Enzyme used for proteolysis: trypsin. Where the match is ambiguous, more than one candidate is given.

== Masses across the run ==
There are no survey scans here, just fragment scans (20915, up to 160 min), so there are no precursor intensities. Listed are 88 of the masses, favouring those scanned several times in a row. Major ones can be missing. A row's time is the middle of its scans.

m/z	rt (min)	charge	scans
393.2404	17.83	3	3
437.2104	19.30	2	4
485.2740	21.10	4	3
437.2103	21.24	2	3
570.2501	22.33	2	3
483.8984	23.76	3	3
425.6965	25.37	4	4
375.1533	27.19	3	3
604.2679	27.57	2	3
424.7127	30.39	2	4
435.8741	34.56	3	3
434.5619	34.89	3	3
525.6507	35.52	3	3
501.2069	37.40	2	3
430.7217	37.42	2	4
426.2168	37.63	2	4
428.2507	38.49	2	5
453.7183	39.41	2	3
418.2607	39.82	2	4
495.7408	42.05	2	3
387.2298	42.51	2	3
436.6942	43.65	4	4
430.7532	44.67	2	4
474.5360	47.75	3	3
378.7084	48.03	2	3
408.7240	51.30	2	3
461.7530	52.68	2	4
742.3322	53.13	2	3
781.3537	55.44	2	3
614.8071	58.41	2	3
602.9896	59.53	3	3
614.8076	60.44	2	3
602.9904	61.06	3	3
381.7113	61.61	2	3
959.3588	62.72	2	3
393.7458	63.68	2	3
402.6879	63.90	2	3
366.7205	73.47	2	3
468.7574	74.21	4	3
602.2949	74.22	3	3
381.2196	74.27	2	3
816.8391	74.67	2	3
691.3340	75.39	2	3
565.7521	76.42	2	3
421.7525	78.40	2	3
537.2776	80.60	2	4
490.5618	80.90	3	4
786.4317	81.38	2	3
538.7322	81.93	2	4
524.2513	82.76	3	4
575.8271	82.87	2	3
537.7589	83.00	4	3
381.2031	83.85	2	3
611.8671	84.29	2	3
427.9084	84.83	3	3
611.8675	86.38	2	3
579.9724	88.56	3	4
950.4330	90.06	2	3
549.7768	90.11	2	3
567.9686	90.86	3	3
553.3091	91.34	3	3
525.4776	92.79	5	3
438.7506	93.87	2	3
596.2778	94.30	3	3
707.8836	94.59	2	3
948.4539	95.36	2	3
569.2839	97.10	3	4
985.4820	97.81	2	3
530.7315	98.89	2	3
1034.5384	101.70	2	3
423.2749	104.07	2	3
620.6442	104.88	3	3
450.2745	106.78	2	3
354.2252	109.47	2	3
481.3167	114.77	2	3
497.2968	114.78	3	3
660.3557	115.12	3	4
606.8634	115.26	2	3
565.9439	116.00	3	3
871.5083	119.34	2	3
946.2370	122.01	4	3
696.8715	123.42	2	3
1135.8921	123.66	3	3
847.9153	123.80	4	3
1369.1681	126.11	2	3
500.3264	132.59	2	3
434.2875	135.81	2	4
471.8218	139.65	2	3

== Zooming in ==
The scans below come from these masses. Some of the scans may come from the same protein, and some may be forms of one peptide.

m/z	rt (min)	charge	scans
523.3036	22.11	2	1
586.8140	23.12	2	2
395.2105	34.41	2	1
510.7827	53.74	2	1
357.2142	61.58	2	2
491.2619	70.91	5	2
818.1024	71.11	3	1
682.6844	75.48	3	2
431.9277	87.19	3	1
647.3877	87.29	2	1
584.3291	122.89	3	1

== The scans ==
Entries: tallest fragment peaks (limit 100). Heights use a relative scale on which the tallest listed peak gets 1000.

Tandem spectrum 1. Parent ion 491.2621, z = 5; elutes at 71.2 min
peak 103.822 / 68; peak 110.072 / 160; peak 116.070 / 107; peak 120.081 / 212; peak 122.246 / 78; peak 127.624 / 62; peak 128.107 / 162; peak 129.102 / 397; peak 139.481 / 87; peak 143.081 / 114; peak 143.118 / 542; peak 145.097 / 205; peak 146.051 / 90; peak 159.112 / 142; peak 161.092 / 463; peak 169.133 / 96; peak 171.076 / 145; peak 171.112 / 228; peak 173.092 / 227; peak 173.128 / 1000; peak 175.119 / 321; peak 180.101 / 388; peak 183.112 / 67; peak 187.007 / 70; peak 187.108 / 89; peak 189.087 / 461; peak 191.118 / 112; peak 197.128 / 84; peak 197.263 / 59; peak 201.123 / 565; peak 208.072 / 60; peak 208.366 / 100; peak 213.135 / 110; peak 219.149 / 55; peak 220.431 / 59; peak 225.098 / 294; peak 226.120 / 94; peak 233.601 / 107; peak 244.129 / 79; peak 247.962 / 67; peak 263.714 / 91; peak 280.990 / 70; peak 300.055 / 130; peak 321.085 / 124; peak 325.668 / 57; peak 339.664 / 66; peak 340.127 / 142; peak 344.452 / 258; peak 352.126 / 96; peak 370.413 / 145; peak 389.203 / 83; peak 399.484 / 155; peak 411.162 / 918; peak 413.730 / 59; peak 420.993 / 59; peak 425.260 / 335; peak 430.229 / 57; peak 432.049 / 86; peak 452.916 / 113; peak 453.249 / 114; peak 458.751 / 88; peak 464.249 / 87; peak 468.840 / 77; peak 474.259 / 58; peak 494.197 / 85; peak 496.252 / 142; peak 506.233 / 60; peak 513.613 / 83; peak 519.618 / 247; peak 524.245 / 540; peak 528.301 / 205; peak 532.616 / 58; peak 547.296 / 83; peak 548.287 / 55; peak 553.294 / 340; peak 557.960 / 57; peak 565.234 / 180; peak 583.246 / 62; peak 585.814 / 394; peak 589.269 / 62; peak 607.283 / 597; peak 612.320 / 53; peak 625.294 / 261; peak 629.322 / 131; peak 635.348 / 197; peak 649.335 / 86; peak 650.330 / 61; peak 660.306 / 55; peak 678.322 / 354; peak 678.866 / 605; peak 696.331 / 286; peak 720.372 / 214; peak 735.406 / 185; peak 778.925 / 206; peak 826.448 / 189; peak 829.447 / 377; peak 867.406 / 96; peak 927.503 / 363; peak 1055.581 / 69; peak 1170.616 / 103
Likeliest peptide: SHDALTAVTSLSVDKTSGEKHLR
Conf.: almost certain, 99%
Labelled peaks:
m/z 110.072: immonium H
m/z 143.118: internal-AV-CO
m/z 145.097: internal-TA-CO
m/z 159.112: internal-SV-CO
m/z 161.092: internal-TS-CO
m/z 171.076: internal-TS-H2O
m/z 171.112: internal-AV
m/z 173.092: internal-TA
m/z 173.128: internal-VT-CO
m/z 175.119: y1
m/z 183.112: internal-VT-H2O
m/z 187.108: internal-SV
m/z 189.087: internal-TS
m/z 201.123: internal-VT
m/z 213.135: y3++
m/z 225.098: b2
m/z 244.129: internal-DK
m/z 339.664: b7-H2O++
m/z 340.127: b3
m/z 389.203: b8-H2O++
m/z 411.162: b4
m/z 413.730: y7++
m/z 425.260: y3
m/z 430.229: internal-SVDK
m/z 452.916: y12+++
m/z 453.249: y12+++ iso1
m/z 464.249: y8++
m/z 496.252: a5
m/z 506.233: b5-H2O
m/z 519.618: y14+++
m/z 524.245: b5
m/z 528.301: y9++
m/z 553.294: y15+++
m/z 585.814: y10++
m/z 607.283: b6-H2O
m/z 625.294: b6
m/z 635.348: y11++
m/z 678.322: b7-H2O
m/z 678.866: y12++
m/z 696.331: b7
m/z 735.406: y13++
m/z 778.925: y14++
m/z 826.448: y7
m/z 829.447: y15++
m/z 927.503: y8
m/z 1170.616: y10

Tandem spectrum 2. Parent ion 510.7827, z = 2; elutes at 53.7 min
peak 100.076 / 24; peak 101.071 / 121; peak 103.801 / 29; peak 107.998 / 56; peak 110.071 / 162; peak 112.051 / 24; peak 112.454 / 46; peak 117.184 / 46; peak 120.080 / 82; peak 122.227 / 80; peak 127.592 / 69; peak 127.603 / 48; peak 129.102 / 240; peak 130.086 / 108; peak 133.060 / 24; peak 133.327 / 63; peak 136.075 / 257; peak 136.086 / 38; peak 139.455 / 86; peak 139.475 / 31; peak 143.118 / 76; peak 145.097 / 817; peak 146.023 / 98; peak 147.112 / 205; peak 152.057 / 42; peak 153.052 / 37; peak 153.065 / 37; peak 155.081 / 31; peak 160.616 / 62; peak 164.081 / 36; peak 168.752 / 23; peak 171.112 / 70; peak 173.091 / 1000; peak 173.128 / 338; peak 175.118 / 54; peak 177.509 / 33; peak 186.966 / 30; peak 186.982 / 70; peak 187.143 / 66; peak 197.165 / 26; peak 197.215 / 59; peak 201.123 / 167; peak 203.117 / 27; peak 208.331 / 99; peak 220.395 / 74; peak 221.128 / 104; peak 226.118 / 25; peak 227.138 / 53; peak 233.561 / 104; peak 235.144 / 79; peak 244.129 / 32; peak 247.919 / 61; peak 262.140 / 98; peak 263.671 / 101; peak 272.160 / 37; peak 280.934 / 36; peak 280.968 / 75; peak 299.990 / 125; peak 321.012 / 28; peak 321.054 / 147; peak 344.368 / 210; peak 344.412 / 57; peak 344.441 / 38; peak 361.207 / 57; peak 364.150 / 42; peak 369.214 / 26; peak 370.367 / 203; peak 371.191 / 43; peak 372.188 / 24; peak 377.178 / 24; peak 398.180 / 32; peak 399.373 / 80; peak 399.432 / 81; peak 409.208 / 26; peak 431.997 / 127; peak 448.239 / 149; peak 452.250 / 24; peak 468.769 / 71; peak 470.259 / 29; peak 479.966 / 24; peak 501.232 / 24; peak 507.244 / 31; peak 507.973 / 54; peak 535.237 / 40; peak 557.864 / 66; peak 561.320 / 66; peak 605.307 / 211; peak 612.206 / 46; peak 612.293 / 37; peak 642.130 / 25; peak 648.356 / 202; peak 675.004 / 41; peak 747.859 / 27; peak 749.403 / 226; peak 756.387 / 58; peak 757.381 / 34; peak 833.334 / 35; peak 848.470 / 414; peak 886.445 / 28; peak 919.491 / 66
Likeliest peptide: TAVTSLSVDK
Conf.: almost certain, 99%
Labelled peaks:
m/z 129.102: y1-H2O
m/z 130.086: y1-NH3
m/z 145.097: a2
m/z 147.112: y1
m/z 155.081: b2-H2O
m/z 173.091: b2
m/z 244.129: y2-H2O
m/z 262.140: y2
m/z 272.160: b3
m/z 361.207: y3
m/z 448.239: y4
m/z 561.320: y5
m/z 648.356: y6
m/z 749.403: y7
m/z 848.470: y8

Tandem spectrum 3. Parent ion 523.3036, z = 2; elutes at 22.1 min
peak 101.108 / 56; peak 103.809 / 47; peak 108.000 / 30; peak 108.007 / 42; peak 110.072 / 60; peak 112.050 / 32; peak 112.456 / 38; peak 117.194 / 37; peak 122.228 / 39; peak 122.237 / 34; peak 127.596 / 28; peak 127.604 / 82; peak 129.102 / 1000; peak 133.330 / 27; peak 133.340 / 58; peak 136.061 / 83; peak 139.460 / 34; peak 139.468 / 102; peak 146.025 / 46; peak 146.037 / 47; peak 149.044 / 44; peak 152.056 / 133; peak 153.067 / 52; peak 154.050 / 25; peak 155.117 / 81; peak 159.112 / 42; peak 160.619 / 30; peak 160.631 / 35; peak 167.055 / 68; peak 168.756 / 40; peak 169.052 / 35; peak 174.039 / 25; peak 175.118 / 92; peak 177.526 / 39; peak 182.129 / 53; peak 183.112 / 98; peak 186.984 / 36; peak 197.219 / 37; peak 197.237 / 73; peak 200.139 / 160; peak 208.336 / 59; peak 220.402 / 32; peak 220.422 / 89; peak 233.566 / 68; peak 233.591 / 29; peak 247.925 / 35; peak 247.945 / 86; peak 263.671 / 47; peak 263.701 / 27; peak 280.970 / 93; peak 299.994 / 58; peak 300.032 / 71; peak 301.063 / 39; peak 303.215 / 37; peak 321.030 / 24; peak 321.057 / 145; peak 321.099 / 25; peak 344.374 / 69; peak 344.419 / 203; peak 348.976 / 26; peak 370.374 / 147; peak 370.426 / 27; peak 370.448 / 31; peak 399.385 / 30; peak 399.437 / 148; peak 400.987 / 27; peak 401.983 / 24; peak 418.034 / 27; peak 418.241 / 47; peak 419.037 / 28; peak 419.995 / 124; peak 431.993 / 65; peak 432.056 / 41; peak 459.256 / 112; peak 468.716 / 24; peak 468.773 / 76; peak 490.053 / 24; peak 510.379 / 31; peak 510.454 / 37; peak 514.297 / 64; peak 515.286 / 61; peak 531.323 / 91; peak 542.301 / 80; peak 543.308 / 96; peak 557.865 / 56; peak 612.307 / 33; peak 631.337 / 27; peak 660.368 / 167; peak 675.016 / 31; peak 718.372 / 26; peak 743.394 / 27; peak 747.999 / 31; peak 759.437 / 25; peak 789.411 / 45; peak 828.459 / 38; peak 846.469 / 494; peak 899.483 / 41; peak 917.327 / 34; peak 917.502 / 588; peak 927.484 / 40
Likeliest peptide: KASVEIDRK
Conf.: almost certain, 99%
Labelled peaks:
m/z 101.108: a1
m/z 129.102: y1-H2O
m/z 182.129: b2-H2O
m/z 183.112: b2-NH3
m/z 200.139: b2
m/z 303.215: y2
m/z 418.241: y3
m/z 459.256: y8++
m/z 514.297: precursor-H2O++
m/z 515.286: b5
m/z 531.323: y4
m/z 660.368: y5
m/z 743.394: b7
m/z 759.437: y6
m/z 828.459: y7-H2O
m/z 846.469: y7
m/z 917.502: y8

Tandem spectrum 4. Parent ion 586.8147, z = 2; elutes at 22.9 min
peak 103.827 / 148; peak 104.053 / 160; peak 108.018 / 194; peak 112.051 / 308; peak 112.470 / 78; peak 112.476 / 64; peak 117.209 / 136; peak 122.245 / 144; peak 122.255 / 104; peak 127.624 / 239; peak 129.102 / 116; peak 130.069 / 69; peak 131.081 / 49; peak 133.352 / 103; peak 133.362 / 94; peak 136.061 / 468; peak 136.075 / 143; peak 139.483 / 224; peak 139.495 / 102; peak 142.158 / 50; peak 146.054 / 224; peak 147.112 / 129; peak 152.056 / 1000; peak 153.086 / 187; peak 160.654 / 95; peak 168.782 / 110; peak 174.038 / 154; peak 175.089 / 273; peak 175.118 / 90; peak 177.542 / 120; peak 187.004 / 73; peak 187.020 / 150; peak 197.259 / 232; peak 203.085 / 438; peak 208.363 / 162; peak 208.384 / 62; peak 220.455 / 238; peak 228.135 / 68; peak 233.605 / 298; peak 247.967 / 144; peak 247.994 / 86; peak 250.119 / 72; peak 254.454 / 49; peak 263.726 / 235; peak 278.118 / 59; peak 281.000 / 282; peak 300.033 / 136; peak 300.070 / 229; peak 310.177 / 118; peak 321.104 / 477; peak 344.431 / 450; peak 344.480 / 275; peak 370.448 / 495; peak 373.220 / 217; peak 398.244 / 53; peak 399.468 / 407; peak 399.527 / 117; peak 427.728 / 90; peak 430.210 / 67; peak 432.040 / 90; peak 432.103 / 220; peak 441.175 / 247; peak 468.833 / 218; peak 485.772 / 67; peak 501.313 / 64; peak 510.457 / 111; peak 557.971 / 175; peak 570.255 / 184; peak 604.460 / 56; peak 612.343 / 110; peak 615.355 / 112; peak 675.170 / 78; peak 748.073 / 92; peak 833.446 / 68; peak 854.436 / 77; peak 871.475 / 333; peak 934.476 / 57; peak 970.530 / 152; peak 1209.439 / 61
Likeliest peptide: MAVQQNKPTR
Conf.: almost certain, 99%
Labelled peaks:
m/z 104.053: immonium M
m/z 175.089: a2
m/z 175.118: y1
m/z 203.085: b2
m/z 373.220: y3
m/z 427.728: y7-NH3++
m/z 430.210: b4
m/z 485.772: y8++
m/z 501.313: y4
m/z 615.355: y5
m/z 854.436: y7-NH3
m/z 871.475: y7
m/z 970.530: y8

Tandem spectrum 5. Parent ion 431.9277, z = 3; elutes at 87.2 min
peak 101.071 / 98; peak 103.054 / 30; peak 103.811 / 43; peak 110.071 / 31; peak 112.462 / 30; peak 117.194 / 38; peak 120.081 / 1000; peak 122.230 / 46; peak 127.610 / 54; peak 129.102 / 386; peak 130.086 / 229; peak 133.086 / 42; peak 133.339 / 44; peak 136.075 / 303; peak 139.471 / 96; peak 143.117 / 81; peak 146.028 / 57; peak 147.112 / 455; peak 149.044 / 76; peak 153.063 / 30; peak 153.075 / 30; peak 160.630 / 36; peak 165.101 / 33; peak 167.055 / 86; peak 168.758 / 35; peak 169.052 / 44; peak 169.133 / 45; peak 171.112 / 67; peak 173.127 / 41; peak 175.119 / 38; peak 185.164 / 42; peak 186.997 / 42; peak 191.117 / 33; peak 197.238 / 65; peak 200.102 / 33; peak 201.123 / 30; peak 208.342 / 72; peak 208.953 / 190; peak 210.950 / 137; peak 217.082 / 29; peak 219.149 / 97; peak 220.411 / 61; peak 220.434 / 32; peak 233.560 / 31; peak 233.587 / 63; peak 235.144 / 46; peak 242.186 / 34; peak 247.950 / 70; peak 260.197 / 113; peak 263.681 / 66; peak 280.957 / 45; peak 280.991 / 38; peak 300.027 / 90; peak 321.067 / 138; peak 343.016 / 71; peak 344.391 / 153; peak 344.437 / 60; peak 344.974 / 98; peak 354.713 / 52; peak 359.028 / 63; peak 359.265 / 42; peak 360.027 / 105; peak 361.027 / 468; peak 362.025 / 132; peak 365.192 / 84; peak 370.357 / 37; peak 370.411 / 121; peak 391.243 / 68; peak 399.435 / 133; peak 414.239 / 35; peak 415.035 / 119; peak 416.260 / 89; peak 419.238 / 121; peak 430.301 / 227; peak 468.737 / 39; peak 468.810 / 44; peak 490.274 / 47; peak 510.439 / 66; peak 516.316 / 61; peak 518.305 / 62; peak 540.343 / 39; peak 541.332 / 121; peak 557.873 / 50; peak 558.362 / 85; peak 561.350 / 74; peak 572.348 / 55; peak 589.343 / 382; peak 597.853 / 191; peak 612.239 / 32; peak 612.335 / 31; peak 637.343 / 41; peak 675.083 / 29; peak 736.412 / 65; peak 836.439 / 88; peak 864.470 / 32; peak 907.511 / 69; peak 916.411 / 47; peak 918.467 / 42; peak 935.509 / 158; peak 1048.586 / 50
Likeliest peptide: VYRVAFQAVIK
Conf.: almost certain, 99%
Labelled peaks:
m/z 101.071: immonium Q
m/z 120.081: immonium F
m/z 129.102: y1-H2O
m/z 130.086: y1-NH3
m/z 136.075: immonium Y
m/z 143.117: internal-VA-CO
m/z 147.112: y1
m/z 171.112: internal-VA
m/z 200.102: internal-QA
m/z 235.144: a2
m/z 242.186: y2-H2O
m/z 260.197: y2
m/z 359.265: y3
m/z 391.243: a3
m/z 419.238: b3
m/z 430.301: y4
m/z 490.274: internal-YRVA
m/z 516.316: y9++
m/z 518.305: b4
m/z 541.332: y5-NH3
m/z 558.362: y5
m/z 561.350: a5
m/z 589.343: b5
m/z 597.853: y10++
m/z 736.412: b6
m/z 864.470: b7
m/z 907.511: a8
m/z 918.467: b8-NH3
m/z 935.509: b8

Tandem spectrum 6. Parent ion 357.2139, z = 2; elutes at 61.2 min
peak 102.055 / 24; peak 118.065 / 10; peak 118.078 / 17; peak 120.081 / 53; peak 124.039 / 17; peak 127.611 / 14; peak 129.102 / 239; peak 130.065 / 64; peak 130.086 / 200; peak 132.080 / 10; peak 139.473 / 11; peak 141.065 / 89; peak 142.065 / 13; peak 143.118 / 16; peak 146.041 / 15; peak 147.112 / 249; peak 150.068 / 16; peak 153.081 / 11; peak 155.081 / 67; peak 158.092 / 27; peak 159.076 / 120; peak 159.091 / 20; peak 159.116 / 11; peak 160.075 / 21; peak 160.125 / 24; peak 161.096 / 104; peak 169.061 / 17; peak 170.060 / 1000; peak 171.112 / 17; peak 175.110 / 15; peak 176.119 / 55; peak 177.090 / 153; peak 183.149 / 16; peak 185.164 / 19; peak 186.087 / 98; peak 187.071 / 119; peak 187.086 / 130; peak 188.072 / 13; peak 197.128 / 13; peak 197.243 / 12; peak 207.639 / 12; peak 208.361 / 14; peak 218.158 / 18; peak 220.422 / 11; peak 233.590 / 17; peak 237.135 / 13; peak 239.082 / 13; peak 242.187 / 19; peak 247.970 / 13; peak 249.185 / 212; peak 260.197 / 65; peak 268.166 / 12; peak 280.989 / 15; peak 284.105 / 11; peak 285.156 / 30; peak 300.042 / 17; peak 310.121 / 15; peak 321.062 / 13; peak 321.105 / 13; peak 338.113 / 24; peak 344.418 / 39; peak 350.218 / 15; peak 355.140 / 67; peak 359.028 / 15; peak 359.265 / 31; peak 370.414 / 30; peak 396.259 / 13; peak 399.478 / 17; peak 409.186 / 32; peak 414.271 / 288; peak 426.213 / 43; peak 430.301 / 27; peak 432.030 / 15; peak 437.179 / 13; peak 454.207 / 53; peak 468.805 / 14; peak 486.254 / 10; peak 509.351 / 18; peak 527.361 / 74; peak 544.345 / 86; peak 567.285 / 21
Likeliest peptide: GEIPGLK
Conf.: highly likely, 90%
Labelled peaks:
m/z 102.055: immonium E
m/z 129.102: y1-H2O
m/z 130.086: y1-NH3
m/z 147.112: y1
m/z 159.076: a2
m/z 169.061: b2-H2O
m/z 187.071: b2
m/z 188.072: b2 iso1
m/z 207.639: y4++
m/z 242.187: y2-H2O
m/z 260.197: y2
m/z 268.166: internal-IPG
m/z 396.259: y4-H2O
m/z 414.271: y4

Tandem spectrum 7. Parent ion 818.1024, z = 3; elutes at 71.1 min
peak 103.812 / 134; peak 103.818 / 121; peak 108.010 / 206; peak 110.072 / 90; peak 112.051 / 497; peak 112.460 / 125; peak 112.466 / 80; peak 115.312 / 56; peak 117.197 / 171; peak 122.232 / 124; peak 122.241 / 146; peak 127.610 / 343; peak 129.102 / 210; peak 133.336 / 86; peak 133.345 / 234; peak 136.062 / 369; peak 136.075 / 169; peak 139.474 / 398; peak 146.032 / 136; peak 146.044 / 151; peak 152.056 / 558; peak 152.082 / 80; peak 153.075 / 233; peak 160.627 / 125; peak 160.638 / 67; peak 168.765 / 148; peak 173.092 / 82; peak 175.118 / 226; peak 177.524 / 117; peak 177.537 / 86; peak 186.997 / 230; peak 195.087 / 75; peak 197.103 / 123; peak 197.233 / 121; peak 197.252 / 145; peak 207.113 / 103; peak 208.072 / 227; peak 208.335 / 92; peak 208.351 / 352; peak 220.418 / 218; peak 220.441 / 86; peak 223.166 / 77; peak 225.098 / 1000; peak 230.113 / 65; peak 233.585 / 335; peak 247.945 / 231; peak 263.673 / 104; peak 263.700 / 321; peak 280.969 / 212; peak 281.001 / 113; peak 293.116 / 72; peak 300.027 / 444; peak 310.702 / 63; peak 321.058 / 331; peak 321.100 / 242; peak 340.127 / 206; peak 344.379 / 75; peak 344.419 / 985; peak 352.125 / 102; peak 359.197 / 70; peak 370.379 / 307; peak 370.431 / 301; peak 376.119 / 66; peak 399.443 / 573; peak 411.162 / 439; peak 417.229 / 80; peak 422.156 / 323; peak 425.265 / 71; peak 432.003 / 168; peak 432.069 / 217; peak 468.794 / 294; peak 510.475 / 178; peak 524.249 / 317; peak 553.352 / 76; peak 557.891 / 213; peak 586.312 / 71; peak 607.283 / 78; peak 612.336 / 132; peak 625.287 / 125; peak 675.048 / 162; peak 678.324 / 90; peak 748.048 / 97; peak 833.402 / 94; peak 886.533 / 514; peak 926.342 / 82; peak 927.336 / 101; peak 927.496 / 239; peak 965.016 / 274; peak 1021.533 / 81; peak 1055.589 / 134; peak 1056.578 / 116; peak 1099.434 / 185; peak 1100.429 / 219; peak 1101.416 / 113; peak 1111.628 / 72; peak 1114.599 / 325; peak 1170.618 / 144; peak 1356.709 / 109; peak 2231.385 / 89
Same neutral mass as scan 1, at another charge and at about the same time. The peaks in common include that scan's b3, b4, b5, b6, y1, y3, y8 and y10.
Likeliest peptide: SHDALTAVTSLSVDKTSGEKHLR
Conf.: highly likely, 90%
Labelled peaks:
m/z 110.072: immonium H
m/z 175.118: y1
m/z 197.103: a2
m/z 225.098: b2
m/z 340.127: b3
m/z 411.162: b4
m/z 425.265: y3
m/z 524.249: b5
m/z 553.352: y4
m/z 607.283: b6-H2O
m/z 625.287: b6
m/z 678.324: b7-H2O
m/z 927.496: y8
m/z 965.016: y18++
m/z 1055.589: y9
m/z 1114.599: y21++
m/z 1170.618: y10
m/z 1356.709: y12

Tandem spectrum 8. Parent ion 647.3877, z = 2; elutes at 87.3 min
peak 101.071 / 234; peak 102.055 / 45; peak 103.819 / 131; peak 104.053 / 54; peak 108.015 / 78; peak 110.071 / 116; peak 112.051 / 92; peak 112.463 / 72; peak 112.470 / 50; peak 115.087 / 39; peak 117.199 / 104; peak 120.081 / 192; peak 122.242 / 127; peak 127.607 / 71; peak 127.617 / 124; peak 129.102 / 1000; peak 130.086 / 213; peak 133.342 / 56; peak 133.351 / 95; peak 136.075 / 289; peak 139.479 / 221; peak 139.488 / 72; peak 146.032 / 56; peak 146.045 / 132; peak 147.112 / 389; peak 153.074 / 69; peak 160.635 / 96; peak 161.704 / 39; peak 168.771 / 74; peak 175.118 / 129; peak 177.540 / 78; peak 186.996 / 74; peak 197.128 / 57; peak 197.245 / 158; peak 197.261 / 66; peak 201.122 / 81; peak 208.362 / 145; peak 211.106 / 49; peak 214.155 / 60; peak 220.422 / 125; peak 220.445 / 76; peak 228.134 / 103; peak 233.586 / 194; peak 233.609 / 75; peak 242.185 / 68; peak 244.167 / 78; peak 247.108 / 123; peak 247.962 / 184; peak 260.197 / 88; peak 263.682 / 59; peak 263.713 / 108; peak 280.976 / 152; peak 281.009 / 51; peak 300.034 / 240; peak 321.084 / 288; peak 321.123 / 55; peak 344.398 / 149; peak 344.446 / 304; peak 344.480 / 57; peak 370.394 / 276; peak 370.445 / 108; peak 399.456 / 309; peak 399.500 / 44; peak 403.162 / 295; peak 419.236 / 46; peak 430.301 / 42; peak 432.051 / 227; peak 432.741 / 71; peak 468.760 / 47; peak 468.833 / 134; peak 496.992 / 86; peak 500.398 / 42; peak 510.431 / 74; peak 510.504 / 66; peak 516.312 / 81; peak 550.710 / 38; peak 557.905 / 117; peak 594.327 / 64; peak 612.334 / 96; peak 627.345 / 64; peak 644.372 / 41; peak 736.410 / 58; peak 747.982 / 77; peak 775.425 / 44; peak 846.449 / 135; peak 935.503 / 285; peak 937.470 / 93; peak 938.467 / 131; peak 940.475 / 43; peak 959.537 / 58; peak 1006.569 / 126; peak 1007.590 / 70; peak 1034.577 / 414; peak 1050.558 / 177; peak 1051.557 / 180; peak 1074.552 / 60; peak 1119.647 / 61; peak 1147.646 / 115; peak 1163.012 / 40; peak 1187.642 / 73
Same neutral mass as scan 5, at another charge and at about the same time. The peaks in common include scan 5's b3, b6, b8, y1, y2, y4 and y9++.
Likeliest peptide: VYRVAFQAVIK
Conf.: almost certain, 99%
Labelled peaks:
m/z 101.071: immonium Q
m/z 120.081: immonium F
m/z 129.102: y1-H2O
m/z 130.086: y1-NH3
m/z 136.075: immonium Y
m/z 147.112: y1
m/z 242.185: y2-H2O
m/z 260.197: y2
m/z 419.236: b3
m/z 430.301: y4
m/z 432.741: b7++
m/z 516.312: y9++
m/z 736.410: b6
m/z 846.449: b7-H2O
m/z 935.503: b8
m/z 1034.577: b9
m/z 1147.646: b10

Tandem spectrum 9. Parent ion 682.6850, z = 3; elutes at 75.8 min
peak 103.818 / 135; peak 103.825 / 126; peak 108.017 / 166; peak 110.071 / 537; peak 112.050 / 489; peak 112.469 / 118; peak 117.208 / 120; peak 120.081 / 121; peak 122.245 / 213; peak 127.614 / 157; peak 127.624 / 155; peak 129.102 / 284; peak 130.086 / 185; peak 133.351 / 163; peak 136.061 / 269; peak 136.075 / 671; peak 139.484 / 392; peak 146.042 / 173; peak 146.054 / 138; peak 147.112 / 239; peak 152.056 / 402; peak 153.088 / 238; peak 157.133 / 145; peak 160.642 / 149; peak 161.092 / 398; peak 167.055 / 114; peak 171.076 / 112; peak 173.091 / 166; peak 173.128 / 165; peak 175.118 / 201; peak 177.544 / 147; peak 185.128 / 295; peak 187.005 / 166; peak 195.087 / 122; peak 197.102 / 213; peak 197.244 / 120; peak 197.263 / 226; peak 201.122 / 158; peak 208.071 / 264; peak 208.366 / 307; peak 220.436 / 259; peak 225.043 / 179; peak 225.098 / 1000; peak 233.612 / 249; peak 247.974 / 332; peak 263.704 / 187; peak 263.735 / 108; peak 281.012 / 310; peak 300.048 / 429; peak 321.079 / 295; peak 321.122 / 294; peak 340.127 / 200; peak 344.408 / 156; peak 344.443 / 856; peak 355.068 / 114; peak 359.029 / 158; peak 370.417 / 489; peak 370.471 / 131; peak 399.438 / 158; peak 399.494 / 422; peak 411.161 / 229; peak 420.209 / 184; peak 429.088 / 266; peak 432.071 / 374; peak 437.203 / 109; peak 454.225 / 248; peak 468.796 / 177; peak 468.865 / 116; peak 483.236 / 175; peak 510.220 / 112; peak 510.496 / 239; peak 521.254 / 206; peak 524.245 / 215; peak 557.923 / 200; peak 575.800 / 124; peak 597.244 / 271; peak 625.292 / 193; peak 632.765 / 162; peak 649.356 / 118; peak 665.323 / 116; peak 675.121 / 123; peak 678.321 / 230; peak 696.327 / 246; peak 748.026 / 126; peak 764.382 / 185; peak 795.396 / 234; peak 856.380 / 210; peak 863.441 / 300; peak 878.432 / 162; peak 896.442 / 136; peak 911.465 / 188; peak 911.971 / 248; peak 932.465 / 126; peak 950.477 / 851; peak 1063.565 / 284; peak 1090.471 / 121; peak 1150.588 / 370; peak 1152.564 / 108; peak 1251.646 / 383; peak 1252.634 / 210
Against scan 1, this peptide measures about 406.24 Da lighter. Shared peaks include that scan's b2, b3, b4, b5, b6 and b7. Moved by the same mass, divided by the ion's charge: scan 1's y7 to 420.209 (y4 here), y8 to 521.254 (y5 here), y10 to 764.382 (y7 here), y14++ to 575.800 (y11++ here).
Likeliest peptide: SHDALTAVTSLSVDKTSGEK
Conf.: almost certain, 99%
Labelled peaks:
m/z 110.071: immonium H
m/z 129.102: y1-H2O
m/z 130.086: y1-NH3
m/z 147.112: y1
m/z 197.102: a2
m/z 225.098: b2
m/z 340.127: b3
m/z 411.161: b4
m/z 420.209: y4
m/z 483.236: b10-H2O++
m/z 521.254: y5
m/z 524.245: b5
m/z 575.800: y11++
m/z 625.292: b6
m/z 649.356: y6
m/z 678.321: b7-H2O
m/z 696.327: b7
m/z 764.382: y7
m/z 795.396: b8
m/z 863.441: y8
m/z 878.432: b9-H2O
m/z 896.442: b9
m/z 911.465: y18++
m/z 911.971: y18++ iso1
m/z 932.465: y9-H2O
m/z 950.477: y9
m/z 1063.565: y10
m/z 1150.588: y11
m/z 1251.646: y12

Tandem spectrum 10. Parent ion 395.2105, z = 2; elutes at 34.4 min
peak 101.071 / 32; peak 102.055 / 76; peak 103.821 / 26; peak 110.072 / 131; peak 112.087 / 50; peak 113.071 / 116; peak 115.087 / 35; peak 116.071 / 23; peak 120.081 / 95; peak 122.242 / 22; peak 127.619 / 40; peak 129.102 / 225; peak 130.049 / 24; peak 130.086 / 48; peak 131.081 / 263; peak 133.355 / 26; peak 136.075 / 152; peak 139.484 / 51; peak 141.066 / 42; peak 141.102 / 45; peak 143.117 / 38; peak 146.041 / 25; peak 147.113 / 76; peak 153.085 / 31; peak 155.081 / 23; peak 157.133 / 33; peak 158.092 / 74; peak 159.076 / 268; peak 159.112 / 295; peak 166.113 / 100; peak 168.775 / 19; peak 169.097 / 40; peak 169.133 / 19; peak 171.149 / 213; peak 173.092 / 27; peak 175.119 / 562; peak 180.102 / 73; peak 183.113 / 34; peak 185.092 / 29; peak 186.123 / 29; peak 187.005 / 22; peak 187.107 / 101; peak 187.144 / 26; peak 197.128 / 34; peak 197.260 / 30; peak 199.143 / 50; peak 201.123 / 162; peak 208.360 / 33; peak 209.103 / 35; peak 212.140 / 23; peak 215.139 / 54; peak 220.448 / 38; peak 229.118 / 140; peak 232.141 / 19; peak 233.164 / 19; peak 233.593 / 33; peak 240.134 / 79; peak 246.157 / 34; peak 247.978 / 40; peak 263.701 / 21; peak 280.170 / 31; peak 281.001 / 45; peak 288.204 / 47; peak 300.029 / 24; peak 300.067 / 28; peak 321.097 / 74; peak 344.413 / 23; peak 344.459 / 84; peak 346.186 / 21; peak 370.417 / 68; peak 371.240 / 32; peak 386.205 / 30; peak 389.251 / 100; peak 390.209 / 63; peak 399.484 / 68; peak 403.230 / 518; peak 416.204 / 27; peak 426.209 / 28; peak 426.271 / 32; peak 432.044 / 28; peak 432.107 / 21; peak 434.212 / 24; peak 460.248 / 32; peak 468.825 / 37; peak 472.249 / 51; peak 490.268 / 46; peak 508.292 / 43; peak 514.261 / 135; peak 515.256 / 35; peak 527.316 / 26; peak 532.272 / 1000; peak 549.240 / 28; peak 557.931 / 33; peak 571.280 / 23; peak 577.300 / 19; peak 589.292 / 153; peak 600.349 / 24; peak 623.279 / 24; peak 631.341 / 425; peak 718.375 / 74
Likeliest peptide: ASVEIDR
Conf.: almost certain, 99%
Labelled peaks:
m/z 102.055: immonium E
m/z 112.087: immonium R-NH3
m/z 131.081: a2
m/z 141.066: b2-H2O
m/z 158.092: y1-NH3
m/z 159.076: b2
m/z 159.112: internal-SV-CO
m/z 169.097: internal-SV-H2O
m/z 175.119: y1
m/z 187.107: internal-SV
m/z 201.123: internal-VE-CO
m/z 229.118: internal-VE
m/z 240.134: b3-H2O
m/z 386.205: precursor-H2O++
m/z 403.230: y3
m/z 514.261: y4-H2O
m/z 532.272: y4
m/z 631.341: y5
m/z 718.375: y6

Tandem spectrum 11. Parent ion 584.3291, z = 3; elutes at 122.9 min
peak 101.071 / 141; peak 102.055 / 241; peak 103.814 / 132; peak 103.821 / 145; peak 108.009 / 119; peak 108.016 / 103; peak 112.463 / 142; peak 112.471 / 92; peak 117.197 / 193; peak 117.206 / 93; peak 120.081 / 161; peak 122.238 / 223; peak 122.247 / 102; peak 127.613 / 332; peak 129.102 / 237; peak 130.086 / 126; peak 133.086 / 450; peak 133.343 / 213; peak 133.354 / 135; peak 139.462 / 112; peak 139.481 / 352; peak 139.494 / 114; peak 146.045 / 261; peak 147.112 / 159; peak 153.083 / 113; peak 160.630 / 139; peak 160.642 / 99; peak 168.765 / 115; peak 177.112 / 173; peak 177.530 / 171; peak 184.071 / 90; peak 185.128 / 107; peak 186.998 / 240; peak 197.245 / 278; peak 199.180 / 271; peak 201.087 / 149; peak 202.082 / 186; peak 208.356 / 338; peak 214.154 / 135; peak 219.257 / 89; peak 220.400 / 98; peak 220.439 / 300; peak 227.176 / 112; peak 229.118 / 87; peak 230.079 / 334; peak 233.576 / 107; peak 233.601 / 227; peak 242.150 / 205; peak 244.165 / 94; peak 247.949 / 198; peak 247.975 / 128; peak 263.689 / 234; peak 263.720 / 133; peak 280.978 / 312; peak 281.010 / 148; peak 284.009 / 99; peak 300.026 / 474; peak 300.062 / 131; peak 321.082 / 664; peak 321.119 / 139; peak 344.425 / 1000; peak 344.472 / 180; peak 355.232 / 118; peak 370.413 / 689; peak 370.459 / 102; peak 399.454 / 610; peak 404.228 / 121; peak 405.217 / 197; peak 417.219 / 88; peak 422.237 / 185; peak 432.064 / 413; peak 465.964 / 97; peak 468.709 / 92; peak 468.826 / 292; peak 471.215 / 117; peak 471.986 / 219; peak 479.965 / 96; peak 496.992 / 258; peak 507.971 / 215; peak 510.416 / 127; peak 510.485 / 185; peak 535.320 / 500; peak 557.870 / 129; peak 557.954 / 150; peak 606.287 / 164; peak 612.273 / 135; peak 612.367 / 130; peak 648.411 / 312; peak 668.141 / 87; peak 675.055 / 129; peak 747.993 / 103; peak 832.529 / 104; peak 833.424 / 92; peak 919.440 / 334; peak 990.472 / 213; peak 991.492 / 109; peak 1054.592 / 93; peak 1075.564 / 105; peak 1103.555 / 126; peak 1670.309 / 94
Likeliest peptide: no reliable match

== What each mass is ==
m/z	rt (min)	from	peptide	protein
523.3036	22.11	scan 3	KASVEIDRK	rplT
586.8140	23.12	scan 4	MAVQQNKPTR	rpmF
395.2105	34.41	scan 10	ASVEIDR	rplT
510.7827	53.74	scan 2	TAVTSLSVDK	rpmF
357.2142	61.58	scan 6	GEIPGLK	rpsN
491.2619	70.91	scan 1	SHDALTAVTSLSVDKTSGEKHLR	rpmF
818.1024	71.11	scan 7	SHDALTAVTSLSVDKTSGEKHLR	rpmF
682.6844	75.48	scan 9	SHDALTAVTSLSVDKTSGEK	rpmF
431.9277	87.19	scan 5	VYRVAFQAVIK	rplT
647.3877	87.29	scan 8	VYRVAFQAVIK	rplT
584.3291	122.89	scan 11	no label	-

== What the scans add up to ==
- Scans 1, 2, 4, 7 and 9: 4 peptides of Large ribosomal subunit protein bL32 (rpmF, P0A7N5, Escherichia coli). These scans cover residues 1-10 and 18-40 of its 57 residues.
- Scans 3, 5, 8 and 10: 3 peptides of Large ribosomal subunit protein bL20 (rplT, P0A7L5, Escherichia coli). These scans cover residues 31-41 and 85-93 of its 118 residues.